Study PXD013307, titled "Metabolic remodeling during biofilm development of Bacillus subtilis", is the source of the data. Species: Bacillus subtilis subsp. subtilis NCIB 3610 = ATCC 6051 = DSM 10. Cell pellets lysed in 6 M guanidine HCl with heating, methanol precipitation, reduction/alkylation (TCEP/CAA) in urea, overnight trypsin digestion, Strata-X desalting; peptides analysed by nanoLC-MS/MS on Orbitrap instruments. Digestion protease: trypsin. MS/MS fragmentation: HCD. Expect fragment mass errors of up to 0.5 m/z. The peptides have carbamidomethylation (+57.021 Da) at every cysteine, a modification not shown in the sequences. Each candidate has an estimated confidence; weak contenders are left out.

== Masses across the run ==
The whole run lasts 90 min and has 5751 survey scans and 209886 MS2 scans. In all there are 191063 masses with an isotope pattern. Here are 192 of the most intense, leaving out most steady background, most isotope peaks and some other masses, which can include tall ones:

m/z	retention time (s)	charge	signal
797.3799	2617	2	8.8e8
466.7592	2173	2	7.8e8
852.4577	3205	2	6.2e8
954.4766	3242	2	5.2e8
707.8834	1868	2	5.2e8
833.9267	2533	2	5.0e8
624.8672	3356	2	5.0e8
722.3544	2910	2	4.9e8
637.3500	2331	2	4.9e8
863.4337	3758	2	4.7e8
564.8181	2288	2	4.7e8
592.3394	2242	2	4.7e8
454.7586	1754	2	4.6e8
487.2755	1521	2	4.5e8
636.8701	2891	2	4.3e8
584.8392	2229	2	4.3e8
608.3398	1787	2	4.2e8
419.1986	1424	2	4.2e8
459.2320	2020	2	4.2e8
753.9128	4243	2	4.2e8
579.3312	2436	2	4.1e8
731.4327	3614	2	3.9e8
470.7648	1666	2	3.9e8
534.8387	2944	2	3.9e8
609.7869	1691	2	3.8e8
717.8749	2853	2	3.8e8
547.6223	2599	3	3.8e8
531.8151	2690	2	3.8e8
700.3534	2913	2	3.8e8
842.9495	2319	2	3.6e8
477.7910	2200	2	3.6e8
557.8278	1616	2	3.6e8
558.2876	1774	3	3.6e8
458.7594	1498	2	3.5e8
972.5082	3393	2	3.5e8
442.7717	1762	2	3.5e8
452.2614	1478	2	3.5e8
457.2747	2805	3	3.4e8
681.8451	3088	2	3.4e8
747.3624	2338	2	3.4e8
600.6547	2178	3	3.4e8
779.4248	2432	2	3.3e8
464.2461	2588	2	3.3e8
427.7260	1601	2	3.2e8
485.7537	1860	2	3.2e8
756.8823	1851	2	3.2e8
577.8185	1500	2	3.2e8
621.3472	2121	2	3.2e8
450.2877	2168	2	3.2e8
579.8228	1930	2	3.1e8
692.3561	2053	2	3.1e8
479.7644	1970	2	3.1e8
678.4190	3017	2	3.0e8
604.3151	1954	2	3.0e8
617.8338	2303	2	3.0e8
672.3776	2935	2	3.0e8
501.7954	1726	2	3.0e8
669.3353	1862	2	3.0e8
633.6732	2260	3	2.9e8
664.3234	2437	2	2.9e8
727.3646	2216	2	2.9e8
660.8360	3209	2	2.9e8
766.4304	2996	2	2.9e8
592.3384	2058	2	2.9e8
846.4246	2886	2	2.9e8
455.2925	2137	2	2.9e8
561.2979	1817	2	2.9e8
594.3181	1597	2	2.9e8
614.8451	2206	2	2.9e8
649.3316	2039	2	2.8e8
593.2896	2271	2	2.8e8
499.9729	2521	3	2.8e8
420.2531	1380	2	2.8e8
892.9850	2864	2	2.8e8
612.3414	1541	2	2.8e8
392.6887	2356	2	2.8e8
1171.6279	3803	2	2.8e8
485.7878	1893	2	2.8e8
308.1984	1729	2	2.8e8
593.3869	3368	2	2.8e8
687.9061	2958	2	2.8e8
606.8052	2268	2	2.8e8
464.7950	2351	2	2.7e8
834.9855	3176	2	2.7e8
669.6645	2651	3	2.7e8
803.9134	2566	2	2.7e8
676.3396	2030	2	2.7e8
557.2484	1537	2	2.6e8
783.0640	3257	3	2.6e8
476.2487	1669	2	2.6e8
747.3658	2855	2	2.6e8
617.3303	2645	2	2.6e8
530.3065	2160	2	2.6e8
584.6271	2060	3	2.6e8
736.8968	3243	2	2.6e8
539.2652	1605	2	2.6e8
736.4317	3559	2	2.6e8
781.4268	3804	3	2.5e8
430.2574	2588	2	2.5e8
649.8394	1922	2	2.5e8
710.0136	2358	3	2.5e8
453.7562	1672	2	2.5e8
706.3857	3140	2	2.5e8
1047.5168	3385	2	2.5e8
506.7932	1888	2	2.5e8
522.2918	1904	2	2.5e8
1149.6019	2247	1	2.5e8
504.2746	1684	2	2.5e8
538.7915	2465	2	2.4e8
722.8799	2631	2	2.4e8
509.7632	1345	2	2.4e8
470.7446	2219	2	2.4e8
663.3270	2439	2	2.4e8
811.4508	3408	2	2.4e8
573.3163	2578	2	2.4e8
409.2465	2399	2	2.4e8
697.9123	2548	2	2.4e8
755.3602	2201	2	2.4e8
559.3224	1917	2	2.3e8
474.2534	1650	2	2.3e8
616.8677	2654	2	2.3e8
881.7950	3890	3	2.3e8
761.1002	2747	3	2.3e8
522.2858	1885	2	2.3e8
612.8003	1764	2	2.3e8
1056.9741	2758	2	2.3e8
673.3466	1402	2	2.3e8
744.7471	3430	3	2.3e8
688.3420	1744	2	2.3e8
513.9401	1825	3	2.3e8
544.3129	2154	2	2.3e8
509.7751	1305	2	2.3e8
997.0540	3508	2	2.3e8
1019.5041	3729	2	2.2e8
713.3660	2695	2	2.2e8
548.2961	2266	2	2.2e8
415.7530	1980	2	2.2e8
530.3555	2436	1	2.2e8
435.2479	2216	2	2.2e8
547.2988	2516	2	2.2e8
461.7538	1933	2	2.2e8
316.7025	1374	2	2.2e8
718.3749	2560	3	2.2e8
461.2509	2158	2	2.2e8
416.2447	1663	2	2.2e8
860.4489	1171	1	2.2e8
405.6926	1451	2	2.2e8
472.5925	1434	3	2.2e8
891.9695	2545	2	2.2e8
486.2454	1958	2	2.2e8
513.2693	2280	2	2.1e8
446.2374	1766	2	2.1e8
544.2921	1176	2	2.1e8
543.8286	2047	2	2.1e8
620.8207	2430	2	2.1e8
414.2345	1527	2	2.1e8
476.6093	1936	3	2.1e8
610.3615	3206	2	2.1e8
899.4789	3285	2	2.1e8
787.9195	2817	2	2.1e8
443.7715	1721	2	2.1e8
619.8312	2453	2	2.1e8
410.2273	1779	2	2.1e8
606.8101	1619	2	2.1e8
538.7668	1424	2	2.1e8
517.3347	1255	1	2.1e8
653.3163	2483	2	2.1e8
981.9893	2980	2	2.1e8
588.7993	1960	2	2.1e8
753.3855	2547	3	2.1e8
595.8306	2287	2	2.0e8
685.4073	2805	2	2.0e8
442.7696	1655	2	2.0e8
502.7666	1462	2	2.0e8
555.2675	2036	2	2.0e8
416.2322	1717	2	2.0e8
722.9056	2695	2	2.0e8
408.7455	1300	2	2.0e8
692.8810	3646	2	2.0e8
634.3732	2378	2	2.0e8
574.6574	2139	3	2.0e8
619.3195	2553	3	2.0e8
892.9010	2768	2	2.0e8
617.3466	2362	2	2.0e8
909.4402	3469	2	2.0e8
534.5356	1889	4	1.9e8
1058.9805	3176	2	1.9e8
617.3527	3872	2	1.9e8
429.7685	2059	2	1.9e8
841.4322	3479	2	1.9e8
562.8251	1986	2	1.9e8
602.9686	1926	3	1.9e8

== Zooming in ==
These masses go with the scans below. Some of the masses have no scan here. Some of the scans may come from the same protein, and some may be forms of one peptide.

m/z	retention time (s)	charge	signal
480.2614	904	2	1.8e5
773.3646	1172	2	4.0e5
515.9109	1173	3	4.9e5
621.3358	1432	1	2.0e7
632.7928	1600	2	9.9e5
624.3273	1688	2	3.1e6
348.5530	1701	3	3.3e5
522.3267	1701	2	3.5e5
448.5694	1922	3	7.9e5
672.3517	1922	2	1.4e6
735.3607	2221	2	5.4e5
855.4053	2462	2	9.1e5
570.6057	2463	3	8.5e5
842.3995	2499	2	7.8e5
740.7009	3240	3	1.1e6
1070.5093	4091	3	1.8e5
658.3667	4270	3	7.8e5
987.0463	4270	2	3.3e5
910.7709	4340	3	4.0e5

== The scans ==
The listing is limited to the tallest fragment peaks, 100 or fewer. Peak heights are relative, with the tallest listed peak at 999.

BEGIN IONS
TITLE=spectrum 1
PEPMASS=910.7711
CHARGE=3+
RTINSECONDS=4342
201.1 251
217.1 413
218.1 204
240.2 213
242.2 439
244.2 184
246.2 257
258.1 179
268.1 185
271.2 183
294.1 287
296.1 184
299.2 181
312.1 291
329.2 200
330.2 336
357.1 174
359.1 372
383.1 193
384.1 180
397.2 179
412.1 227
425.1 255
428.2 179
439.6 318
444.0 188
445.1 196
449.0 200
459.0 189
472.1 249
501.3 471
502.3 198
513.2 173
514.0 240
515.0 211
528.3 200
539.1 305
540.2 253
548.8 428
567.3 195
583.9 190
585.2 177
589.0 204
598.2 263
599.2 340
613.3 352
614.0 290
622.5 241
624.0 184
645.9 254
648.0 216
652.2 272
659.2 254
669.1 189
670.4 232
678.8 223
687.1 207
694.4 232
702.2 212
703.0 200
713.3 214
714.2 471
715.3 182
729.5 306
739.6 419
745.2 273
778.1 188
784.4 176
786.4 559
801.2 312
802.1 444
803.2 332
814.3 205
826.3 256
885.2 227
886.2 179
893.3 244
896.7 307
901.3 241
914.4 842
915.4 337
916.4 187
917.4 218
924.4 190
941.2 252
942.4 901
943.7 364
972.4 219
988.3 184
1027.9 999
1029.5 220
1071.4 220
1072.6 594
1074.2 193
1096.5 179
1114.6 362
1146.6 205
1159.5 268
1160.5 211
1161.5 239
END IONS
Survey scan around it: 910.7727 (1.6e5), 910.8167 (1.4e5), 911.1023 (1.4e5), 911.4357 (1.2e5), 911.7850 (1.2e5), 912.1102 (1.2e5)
Marked peaks:
ion	m/z
y2 +FK	294.1
y3 +M	425.1
y4 +N	539.1
y5 +L	652.2
y6 +S	739.6
y7 +S	826.3
y8 +D	941.2
y9 +M	1072.6
y10 +S	1159.5
b2 +EA	201.1
b4 +DR	472.1
b5 +I	585.2
b6 +E	714.2
b7 +S	801.2
b8 +I	914.4
b10 +IS	1114.6
b11++ +E	622.5
b14++ +LQS	786.4
y8-NH3	924.4
b12++ or y12-H2O++	678.8
b20++ or b10-H2O	1096.5
b6 M+1	715.3
b8 M+1	915.4
y10 M+1	1160.5
First choice: EADRIESIISELQSSMDSSLNMFK
Confidence in the match: very strong
Protein: Nuclease SbcCD subunit C (sbcC, O06714)

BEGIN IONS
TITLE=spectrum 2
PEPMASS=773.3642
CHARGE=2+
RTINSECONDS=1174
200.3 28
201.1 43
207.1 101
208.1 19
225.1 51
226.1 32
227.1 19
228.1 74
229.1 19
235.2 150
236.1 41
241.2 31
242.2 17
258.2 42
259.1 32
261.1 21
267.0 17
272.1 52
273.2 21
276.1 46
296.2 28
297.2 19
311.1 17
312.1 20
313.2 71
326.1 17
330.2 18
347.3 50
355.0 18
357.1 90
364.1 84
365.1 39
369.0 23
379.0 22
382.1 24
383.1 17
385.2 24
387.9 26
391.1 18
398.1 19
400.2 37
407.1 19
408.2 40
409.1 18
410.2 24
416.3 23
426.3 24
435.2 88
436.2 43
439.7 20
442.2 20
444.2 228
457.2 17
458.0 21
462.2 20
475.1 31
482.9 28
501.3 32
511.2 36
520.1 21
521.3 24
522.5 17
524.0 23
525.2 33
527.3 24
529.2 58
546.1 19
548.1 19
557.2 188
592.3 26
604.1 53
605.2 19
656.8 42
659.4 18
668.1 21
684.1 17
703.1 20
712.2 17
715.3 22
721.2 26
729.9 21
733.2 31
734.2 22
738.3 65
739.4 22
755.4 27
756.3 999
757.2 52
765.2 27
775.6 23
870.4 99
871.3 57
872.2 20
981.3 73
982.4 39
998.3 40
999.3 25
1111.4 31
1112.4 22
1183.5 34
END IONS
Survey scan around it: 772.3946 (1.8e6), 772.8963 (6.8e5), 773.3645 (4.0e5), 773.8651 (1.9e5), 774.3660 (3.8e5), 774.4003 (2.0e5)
Marked peaks:
ion	m/z
y2 +EK	276.1
y3 +A	347.3
y4 +Q	475.1
y7 +HEE	870.4
b2 +YA	235.2
b3 +E	364.1
b4 +A	435.2
y2-H2O	258.2
y6-H2O	715.3
a2	207.1
y7 M+1	871.3
First choice: YAEAIQHEEQAEK
Confidence in the match: very strong
Protein: Nuclease SbcCD subunit C (sbcC, O06714)

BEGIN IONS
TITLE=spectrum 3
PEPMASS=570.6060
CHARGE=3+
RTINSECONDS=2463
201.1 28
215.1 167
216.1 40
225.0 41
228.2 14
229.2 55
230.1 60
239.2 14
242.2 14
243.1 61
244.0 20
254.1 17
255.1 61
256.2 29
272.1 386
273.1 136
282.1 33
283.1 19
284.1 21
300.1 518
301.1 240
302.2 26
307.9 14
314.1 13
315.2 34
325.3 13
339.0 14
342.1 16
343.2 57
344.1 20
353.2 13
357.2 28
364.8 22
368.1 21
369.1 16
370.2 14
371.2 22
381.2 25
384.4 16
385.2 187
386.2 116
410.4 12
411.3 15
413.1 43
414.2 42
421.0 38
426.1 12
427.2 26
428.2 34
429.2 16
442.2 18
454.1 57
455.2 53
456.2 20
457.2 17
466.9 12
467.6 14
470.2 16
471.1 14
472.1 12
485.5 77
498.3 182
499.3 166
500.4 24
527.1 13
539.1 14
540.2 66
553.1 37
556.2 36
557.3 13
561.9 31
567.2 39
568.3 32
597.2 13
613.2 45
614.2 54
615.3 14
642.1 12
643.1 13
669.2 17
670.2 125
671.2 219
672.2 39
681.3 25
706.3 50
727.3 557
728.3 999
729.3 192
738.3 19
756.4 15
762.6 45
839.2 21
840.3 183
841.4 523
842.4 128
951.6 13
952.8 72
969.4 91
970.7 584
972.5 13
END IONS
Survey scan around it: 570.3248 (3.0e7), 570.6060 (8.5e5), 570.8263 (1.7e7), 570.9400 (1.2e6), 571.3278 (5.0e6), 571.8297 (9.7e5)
Marked peaks:
ion	m/z
y3 +YAK	381.2
y5 +GD	553.1
y11++	670.2
b3 +SVI	300.1
b4 +A	371.2
y2-NH3	201.1
a3	272.1
First choice: SVIADYEHELGDYAK
Confidence in the match: strong
Protein: Nuclease SbcCD subunit C (sbcC, O06714)

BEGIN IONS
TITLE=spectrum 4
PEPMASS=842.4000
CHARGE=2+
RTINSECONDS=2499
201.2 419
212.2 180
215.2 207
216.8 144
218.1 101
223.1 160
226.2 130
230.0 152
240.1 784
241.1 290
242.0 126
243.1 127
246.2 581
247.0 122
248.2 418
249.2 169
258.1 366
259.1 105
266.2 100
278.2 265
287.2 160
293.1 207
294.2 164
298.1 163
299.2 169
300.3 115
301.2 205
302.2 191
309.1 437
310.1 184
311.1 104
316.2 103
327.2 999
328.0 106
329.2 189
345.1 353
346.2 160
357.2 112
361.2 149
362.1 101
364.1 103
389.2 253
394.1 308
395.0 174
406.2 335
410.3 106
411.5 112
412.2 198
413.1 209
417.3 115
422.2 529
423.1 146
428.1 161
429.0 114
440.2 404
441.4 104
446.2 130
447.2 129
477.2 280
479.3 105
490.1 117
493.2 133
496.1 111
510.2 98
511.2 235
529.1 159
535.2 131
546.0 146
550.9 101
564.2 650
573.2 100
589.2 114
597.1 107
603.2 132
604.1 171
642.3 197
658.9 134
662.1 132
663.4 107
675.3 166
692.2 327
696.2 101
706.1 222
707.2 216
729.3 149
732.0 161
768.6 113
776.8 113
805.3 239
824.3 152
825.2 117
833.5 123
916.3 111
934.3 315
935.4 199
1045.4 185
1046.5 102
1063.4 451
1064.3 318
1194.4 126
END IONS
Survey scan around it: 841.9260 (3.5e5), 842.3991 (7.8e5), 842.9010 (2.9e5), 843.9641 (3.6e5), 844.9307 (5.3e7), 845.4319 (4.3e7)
Marked peaks:
ion	m/z
y2 +MK	278.2
y3 +Q	406.2
y4 +A	477.2
y5 +S	564.2
y6 +Q	692.2
y7 +L	805.3
y8 +E	934.3
y9 +E	1063.4
b2 +EQ	258.1
b3 +S	345.1
b2-H2O	240.1
b3-H2O	327.2
b4-H2O	440.2
b5-H2O	603.2
b5-NH3	604.1
a2	230.0
parent-H2O++	833.5
y8 M+1	935.4
y9 M+1	1064.3
First choice: EQSLYEELQSAQMK
Confidence in the match: very strong
Protein: Nuclease SbcCD subunit C (sbcC, O06714)

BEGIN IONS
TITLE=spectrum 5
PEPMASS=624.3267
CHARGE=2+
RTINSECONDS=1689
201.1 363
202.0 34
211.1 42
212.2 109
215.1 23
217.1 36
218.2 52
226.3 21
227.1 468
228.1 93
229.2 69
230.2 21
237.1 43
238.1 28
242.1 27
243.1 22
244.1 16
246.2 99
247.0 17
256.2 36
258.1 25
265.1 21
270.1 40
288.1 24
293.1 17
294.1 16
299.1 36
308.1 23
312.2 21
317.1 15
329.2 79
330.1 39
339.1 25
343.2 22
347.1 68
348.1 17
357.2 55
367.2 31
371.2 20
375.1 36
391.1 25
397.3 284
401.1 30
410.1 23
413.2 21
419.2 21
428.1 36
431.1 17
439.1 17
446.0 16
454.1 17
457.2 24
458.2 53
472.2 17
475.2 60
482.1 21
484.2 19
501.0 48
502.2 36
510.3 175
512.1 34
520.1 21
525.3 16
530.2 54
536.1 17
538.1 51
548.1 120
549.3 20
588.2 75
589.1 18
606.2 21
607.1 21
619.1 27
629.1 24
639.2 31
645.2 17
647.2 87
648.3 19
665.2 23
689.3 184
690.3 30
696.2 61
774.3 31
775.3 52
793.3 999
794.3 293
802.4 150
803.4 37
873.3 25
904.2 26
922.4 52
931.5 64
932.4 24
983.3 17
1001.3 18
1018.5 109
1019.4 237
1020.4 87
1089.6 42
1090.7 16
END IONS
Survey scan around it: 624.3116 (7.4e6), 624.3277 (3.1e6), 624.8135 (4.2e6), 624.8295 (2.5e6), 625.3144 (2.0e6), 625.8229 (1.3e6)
Marked peaks:
ion	m/z
y2 +AK	218.2
y3 +E	347.1
y4 +Q	475.2
y5 +L	588.2
y6 +T	689.3
y7 +L	802.4
y8 +E	931.5
y9 +S	1018.5
y10 +A	1089.6
y2-NH3	201.1
y3-H2O	329.2
y4-NH3	458.2
b3-H2O	212.2
b4-H2O	299.1
b5-H2O	428.1
y5 M+1	589.1
y6 M+1	690.3
y7 M+1	803.4
y8 M+1	932.4
y10 M+1	1090.7
First choice: ASASELTLQEAK
Confidence in the match: very strong
Protein: Nuclease SbcCD subunit C (sbcC, O06714)

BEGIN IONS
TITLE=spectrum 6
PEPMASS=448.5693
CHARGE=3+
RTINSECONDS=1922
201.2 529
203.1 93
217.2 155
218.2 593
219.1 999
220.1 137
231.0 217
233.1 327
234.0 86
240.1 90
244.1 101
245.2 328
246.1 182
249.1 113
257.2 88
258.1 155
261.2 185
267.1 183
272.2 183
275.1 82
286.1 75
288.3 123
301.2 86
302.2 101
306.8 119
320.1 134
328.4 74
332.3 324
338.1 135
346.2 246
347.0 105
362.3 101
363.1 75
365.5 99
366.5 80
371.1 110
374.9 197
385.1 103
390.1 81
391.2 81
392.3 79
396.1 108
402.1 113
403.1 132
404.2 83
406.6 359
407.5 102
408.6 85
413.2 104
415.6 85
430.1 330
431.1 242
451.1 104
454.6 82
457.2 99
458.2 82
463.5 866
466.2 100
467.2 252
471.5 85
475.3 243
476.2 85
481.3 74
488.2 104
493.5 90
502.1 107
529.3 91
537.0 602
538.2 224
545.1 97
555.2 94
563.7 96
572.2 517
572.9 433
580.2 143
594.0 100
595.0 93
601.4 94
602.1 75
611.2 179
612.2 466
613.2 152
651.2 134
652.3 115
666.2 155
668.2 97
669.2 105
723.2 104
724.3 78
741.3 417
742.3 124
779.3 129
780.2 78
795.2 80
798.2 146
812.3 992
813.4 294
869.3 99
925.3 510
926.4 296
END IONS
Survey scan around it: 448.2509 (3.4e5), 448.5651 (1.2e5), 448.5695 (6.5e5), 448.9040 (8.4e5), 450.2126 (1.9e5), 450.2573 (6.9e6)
Marked peaks:
ion	m/z
y2 +QK	275.1
y3 +A	346.2
y4 +E	475.3
y5 +H	612.2
y6 +E	741.3
y6++	371.1
y7 +A	812.3
y7++	406.6
y8 +L	925.3
y8++	463.5
y9++ +F	537.0
y10++ +A	572.2
b2 +SI	201.2
b3 +A	272.2
b6++ +FLA	302.2
y2-NH3	258.1
y4-H2O	457.2
a3	244.1
y4 M+1	476.2
y5 M+1	613.2
y6 M+1	742.3
y7 M+1	813.4
y8 M+1	926.4
First choice: SIAFLAEHEAQK
Confidence in the match: very strong
Protein: Nuclease SbcCD subunit C (sbcC, O06714)

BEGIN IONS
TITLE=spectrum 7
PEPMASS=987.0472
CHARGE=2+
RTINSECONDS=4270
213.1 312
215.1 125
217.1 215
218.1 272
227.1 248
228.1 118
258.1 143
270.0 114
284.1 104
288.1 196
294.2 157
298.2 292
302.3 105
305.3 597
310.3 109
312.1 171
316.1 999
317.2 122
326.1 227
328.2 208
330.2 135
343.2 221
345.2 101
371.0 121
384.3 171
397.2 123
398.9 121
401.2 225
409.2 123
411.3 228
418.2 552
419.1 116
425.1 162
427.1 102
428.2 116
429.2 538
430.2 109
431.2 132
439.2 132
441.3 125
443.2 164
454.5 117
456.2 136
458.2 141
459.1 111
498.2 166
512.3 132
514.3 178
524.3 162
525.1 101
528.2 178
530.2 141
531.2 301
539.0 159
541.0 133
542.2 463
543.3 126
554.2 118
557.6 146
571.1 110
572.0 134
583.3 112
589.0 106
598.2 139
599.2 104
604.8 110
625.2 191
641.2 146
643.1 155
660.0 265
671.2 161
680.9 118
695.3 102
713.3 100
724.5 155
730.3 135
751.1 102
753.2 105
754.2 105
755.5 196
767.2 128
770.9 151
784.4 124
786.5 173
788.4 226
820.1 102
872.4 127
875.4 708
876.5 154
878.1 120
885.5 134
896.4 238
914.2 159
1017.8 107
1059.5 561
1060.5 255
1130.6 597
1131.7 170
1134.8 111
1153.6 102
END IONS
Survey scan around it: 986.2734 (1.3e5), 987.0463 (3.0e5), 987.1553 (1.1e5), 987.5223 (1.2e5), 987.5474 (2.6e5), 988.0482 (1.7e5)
Marked peaks:
ion	m/z
y2 +AK	218.1
y3 +S	305.3
y4 +L	418.2
y5 +I	531.2
y7 +QE	788.4
y8 +S	875.4
y10 +AL	1059.5
y11 +A	1130.6
b2 +TD	217.1
b3 +V	316.1
b4 +L	429.2
b5 +L	542.2
b3-H2O	298.2
b4-H2O	411.3
b5-H2O	524.3
b9-H2O	896.4
a3 or y3-NH3	288.1
a4 or y4-NH3	401.2
a5 or y5-NH3	514.3
y4 M+1	419.1
b4 M+1	430.2
b5 M+1	543.3
y8 M+1	876.5
y10 M+1	1060.5
y11 M+1	1131.7
First choice: TDVLLTEAAALSQEILSAK
Confidence in the match: very strong
Protein: Nuclease SbcCD subunit C (sbcC, O06714)

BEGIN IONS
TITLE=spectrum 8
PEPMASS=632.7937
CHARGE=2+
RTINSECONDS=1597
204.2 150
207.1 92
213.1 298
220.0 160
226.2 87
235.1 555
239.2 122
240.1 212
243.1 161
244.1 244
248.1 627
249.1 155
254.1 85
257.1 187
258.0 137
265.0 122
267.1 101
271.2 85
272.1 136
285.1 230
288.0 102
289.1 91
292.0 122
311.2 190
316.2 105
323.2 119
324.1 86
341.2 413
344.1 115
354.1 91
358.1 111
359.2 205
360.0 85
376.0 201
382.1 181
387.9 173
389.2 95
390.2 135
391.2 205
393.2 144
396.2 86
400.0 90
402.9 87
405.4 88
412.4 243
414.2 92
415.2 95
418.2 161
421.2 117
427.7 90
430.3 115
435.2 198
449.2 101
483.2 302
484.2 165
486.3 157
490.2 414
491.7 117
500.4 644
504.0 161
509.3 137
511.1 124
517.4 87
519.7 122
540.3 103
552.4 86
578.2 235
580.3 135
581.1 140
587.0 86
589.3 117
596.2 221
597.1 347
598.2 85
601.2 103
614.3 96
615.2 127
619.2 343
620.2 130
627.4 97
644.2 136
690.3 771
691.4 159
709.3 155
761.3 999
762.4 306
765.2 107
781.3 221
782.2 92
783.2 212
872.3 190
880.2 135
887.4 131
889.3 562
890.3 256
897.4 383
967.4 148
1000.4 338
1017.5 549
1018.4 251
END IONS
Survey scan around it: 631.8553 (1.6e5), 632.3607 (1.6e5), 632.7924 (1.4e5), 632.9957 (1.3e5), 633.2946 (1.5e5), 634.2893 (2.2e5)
Marked peaks:
ion	m/z
y3 +ALR	359.2
y4 +M	490.2
y5 +E	619.2
y6 +A	690.3
y7 +A	761.3
y8 +Q	889.3
y9 +Q	1017.5
b2 +SC	248.1
b3 +Q	376.0
y2-NH3	271.2
y3-H2O	341.2
y5-H2O	601.2
y8-NH3	872.3
b3-H2O	358.1
a2	220.0
y5 M+1	620.2
y6 M+1	691.4
y7 M+1	762.4
y8 M+1	890.3
y9 M+1	1018.4
First choice: SCQQAAEMALR
Confidence in the match: very strong
Protein: Nuclease SbcCD subunit C (sbcC, O06714)

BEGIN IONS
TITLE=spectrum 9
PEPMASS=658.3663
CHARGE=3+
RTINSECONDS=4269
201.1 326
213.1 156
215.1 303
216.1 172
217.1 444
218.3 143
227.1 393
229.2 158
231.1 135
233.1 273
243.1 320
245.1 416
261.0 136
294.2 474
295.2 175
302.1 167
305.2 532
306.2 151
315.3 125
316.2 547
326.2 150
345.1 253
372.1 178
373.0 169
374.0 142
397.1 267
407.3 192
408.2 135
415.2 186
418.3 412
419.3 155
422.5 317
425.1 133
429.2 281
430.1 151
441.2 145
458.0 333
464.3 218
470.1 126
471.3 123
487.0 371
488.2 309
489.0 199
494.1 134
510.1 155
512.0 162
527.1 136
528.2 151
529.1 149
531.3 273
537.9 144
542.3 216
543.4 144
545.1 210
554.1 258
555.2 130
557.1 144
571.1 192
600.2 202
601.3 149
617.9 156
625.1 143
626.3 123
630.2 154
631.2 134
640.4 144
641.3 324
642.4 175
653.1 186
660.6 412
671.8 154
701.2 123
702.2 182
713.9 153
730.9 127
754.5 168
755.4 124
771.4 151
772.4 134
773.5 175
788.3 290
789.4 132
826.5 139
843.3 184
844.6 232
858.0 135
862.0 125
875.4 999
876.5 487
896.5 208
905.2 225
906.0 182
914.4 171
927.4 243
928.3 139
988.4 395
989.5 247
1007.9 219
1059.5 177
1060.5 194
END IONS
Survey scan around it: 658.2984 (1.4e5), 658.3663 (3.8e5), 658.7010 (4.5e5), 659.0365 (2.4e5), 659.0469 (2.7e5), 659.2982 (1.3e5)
The same neutral mass as scan 7, in a different charge state and at about the same time. The peaks in common include scan 7's b4, b5, y3, y4, y5, y7, y8 and y10.
Marked peaks:
ion	m/z
y3 +SAK	305.2
y4 +L	418.3
y5 +I	531.3
y6 +E	660.6
y7 +Q	788.3
y8 +S	875.4
y9 +L	988.4
y10 +A	1059.5
b2 +TD	217.1
b3 +V	316.2
b4 +L	429.2
b5 +L	542.3
b8 +TEA	843.3
b9++ +A	458.0
b9 or b18++	914.4
y4 M+1	419.3
y7 M+1	789.4
y8 M+1	876.5
y9 M+1	989.5
First choice: TDVLLTEAAALSQEILSAK
Confidence in the match: very strong
Protein: Nuclease SbcCD subunit C (sbcC, O06714)

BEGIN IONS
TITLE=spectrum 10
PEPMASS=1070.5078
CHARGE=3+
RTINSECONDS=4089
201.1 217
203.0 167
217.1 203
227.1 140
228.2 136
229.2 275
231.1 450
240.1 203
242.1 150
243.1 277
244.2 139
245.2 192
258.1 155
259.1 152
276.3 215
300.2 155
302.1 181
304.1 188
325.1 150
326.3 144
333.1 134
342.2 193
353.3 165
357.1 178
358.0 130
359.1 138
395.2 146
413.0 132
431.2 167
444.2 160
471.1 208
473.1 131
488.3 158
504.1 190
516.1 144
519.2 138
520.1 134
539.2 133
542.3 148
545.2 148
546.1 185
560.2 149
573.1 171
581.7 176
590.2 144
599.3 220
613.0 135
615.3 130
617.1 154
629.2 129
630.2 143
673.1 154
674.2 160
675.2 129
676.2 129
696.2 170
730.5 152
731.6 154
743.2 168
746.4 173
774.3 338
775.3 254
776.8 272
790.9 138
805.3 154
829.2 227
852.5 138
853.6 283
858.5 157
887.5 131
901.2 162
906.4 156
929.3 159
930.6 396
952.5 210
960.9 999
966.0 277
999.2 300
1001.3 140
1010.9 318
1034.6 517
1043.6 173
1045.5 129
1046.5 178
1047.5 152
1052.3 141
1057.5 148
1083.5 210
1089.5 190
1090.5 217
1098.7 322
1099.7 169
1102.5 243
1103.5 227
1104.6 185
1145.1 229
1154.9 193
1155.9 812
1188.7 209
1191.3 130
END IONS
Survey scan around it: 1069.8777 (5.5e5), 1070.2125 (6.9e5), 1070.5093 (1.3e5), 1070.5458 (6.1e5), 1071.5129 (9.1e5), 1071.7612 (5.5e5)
Marked peaks:
ion	m/z
y2 +ER	304.1
y7	906.4
y8 +H	1043.6
y16++	999.2
y17++ +A	1034.6
y18++ +Q	1098.7
b2 +TE	231.1
b3 +A	302.1
b4 +E	431.2
b5 +E	560.2
b6 +N	674.2
a2 or y3++	203.0
First choice: TEAEENNIIQAYEAVQTVYHLVCETER
Confidence in the match: very strong
Protein: Nuclease SbcCD subunit C (sbcC, O06714)

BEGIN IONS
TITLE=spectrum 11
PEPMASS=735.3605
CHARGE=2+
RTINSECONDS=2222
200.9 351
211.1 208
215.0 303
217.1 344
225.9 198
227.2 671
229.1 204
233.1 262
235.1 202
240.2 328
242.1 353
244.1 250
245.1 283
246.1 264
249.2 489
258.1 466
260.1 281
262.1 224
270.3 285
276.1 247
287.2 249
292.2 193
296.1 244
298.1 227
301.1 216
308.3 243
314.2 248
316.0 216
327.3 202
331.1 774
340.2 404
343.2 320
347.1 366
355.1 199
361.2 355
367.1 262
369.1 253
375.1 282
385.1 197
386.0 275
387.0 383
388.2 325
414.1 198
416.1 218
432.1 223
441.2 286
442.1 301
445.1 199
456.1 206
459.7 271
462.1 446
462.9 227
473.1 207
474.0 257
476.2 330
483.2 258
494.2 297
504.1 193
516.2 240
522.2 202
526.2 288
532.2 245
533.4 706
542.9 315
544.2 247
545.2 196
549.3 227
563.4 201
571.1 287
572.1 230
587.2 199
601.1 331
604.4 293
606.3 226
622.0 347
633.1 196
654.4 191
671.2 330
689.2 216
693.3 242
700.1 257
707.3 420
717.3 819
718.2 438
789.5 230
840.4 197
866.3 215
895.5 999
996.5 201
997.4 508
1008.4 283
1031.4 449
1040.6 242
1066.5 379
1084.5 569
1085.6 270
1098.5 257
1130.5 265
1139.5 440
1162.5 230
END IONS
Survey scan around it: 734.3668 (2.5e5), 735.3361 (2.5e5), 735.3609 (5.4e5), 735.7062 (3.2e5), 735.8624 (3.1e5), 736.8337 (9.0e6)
Marked peaks:
ion	m/z
y2 +LK	260.1
y3 +S	347.1
y4 +E	476.2
y5 +Q	604.4
y8 +GAY	895.5
y9 +I	1008.4
y10 +M	1139.5
b3 +MAQ	331.1
b4 +M	462.1
b8	866.3
y2-H2O	242.1
y5-NH3	587.2
b4-NH3	445.1
First choice: MAQMIGAYQESLK
Confidence in the match: strong
Protein: Nuclease SbcCD subunit C (sbcC, O06714)

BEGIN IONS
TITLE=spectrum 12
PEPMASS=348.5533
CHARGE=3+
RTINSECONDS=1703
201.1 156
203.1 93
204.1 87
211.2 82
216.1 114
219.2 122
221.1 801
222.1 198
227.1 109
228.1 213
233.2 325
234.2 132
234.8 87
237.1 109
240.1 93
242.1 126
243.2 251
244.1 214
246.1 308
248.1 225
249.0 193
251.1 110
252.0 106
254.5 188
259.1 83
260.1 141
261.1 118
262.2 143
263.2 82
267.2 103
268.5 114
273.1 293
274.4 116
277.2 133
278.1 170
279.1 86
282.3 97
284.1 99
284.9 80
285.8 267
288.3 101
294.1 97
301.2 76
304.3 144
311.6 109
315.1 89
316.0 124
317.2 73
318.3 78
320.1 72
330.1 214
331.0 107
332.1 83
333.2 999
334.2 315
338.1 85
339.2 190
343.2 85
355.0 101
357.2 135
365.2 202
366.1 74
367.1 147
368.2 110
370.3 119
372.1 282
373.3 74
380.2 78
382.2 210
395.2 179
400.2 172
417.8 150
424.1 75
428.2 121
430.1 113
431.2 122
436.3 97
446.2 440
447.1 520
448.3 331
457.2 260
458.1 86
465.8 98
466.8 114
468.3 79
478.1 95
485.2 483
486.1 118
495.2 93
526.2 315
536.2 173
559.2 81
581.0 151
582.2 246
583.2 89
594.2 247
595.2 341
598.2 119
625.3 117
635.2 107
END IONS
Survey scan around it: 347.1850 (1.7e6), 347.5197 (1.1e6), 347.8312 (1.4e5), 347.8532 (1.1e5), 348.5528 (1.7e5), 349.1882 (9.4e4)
Marked peaks:
ion	m/z
y2 +VK	246.1
y3 +S	333.2
y4 +L	446.2
y5 +I	559.2
b2 +IK	242.1
b4 +QD	485.2
b4-NH3	468.3
b4 M+1	486.1
First choice: IKQDILSVK
Confidence in the match: very strong
Protein: Nuclease SbcCD subunit C (sbcC, O06714)

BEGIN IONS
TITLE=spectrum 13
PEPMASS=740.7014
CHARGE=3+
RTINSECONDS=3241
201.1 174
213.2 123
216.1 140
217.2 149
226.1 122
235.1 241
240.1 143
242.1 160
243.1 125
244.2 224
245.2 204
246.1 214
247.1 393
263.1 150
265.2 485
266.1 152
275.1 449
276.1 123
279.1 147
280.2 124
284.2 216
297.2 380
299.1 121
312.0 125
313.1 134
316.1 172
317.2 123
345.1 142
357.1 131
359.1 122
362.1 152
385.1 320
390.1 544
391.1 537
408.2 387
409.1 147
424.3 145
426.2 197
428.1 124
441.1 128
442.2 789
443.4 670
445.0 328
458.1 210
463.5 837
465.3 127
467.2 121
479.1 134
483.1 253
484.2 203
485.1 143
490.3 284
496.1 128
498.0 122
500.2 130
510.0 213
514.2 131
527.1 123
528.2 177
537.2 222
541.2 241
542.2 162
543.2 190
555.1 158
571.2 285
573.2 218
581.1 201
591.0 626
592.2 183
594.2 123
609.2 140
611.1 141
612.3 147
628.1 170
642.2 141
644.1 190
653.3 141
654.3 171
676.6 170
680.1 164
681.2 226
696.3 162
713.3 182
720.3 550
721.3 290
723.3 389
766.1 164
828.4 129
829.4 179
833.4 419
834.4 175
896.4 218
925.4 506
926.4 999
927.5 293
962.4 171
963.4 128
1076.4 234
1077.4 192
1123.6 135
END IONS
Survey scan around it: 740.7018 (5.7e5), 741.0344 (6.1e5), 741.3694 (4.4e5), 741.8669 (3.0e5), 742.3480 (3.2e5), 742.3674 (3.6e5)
Marked peaks:
ion	m/z
y3 +TDR	391.1
y4 +V	490.3
y6 +ET	720.3
y7 +L	833.4
y8 +E	962.4
y9 +N	1076.4
b2-NH3	240.1
b8-H2O	896.4
y5-H2O or b10++	573.2
y6 M+1	721.3
y7 M+1	834.4
y8 M+1	963.4
y9 M+1	1077.4
First choice: QKEEALQSVMNELETVTDR
Confidence in the match: moderate
Protein: Nuclease SbcCD subunit C (sbcC, O06714), if the peptide is right

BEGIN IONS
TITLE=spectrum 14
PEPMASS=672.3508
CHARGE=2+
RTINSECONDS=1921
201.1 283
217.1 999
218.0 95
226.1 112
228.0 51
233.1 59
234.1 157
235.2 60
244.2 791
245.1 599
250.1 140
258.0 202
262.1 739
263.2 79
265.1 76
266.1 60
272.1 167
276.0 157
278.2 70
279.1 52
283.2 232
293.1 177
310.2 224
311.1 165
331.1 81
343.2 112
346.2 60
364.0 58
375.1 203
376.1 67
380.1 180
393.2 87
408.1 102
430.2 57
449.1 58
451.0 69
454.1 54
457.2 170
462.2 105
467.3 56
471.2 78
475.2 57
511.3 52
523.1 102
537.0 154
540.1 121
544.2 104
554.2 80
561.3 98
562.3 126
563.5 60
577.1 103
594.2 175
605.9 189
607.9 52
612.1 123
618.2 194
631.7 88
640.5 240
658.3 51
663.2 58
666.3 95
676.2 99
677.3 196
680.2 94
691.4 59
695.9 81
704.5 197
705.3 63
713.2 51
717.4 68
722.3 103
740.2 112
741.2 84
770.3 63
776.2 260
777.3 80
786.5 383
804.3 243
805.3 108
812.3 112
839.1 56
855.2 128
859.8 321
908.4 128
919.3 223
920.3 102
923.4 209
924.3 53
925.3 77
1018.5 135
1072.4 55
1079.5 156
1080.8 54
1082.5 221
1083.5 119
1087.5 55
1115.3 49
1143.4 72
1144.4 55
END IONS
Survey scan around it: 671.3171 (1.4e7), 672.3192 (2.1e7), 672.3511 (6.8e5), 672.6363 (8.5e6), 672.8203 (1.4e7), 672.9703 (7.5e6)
Same neutral mass as scan 6, in a different charge state and at about the same time. Shared peaks include scan 6's b2, b3, y3, y4, y7 and y9++.
Marked peaks:
ion	m/z
y3 +AQK	346.2
y4 +E	475.2
y7 +AEH	812.3
y9++ +FL	537.0
b2 +SI	201.1
b3 +A	272.1
y4-H2O	457.2
y8-NH3	908.4
a3	244.2
First choice: SIAFLAEHEAQK
Confidence in the match: very strong
Protein: Nuclease SbcCD subunit C (sbcC, O06714)

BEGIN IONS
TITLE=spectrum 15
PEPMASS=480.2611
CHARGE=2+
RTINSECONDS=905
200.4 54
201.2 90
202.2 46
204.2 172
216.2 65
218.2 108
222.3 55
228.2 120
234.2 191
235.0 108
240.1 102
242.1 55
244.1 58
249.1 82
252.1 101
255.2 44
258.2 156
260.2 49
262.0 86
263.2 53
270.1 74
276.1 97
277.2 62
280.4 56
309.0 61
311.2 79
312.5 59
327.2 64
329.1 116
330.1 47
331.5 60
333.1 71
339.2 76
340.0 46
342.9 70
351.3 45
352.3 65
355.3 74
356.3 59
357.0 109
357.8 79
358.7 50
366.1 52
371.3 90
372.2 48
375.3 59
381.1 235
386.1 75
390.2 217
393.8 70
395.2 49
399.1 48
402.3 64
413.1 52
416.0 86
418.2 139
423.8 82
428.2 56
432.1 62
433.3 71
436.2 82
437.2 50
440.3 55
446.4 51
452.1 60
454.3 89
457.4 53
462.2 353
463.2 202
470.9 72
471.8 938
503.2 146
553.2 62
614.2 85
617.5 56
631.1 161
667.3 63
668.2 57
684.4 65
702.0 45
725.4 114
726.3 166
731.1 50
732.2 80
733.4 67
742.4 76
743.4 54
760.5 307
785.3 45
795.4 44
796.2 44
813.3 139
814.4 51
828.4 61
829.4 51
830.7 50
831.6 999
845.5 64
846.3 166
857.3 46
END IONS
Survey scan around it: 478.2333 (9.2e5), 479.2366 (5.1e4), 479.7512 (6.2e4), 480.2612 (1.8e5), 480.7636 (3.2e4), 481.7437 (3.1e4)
Marked peaks:
ion	m/z
y2 +EK	276.1
y3 +N	390.2
y4 +L	503.2
y4++	252.1
y6 +EQ	760.5
y7 +A	831.6
b3 +KAE	329.1
b6 +QLN	684.4
b7 +E	813.3
y5-NH3	614.2
y6-H2O	742.4
b4-NH3	440.3
b6-NH3	667.3
b7-H2O	795.4
First choice: KAEQLNEK
Confidence in the match: very strong
Protein: Nuclease SbcCD subunit C (sbcC, O06714)

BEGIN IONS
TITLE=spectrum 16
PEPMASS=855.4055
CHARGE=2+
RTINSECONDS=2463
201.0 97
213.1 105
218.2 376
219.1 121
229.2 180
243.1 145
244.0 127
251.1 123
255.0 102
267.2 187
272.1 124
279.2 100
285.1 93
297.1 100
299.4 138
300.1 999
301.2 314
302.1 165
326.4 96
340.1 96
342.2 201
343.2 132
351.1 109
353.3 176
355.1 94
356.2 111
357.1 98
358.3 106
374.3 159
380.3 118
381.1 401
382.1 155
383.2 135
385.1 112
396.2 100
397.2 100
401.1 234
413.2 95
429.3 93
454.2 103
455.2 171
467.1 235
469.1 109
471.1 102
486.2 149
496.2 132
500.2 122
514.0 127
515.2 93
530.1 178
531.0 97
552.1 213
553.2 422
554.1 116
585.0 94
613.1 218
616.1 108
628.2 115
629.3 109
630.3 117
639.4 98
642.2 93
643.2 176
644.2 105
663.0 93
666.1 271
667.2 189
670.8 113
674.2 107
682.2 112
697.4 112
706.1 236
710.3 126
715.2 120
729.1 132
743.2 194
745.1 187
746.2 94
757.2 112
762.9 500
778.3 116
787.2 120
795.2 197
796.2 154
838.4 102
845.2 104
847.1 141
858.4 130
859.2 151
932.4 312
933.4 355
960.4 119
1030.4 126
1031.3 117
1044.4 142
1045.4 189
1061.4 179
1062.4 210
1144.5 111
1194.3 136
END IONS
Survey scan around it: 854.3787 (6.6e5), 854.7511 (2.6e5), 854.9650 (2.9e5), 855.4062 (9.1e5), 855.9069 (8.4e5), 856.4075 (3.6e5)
Same neutral mass as scan 3, in a different charge state and at about the same time. The peaks in common include scan 3's b3, y3 and y5.
Marked peaks:
ion	m/z
y2 +AK	218.2
y3 +Y	381.1
y4 +D	496.2
y5 +G	553.2
y6 +L	666.1
y7 +E	795.2
y8 +H	932.4
y9 +E	1061.4
b3 +SVI	300.1
b5 +AD	486.2
b7 +YE	778.3
b9 +HE	1044.4
y2-NH3	201.0
a3	272.1
y5 M+1	554.1
First choice: SVIADYEHELGDYAK
Confidence in the match: very strong
Protein: Nuclease SbcCD subunit C (sbcC, O06714)

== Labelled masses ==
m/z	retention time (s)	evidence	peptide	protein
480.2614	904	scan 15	KAEQLNEK	sbcC
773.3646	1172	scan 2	YAEAIQHEEQAEK	sbcC
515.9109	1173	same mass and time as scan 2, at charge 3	YAEAIQHEEQAEK	sbcC
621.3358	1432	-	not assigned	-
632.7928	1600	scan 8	SCQQAAEMALR	sbcC
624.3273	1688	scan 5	ASASELTLQEAK	sbcC
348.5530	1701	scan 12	IKQDILSVK	sbcC
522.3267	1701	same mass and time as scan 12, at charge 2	IKQDILSVK	sbcC
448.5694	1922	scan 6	SIAFLAEHEAQK	sbcC
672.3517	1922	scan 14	SIAFLAEHEAQK	sbcC
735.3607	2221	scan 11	MAQMIGAYQESLK	sbcC
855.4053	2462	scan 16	SVIADYEHELGDYAK	sbcC
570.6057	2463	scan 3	SVIADYEHELGDYAK	sbcC
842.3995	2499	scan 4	EQSLYEELQSAQMK	sbcC
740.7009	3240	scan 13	QKEEALQSVMNELETVTDR (uncertain)	sbcC, if the peptide is right
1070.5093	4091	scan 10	TEAEENNIIQAYEAVQTVYHLVCETER	sbcC
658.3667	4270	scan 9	TDVLLTEAAALSQEILSAK	sbcC
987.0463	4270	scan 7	TDVLLTEAAALSQEILSAK	sbcC
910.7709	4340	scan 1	EADRIESIISELQSSMDSSLNMFK	sbcC

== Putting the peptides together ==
- Scans 1, 2, 3, 4, 5, 6, 7, 8, 9, 10, 11, 12, 14, 15 and 16: 12 peptides of Nuclease SbcCD subunit C (sbcC, O06714). These scans cover residues 296-308, 423-433, 469-495, 568-586, 636-644, 647-667, 674-697, 732-743, 769-783, 805-818 and 826-837 of its 1130 residues. Scan 13 may belong here too.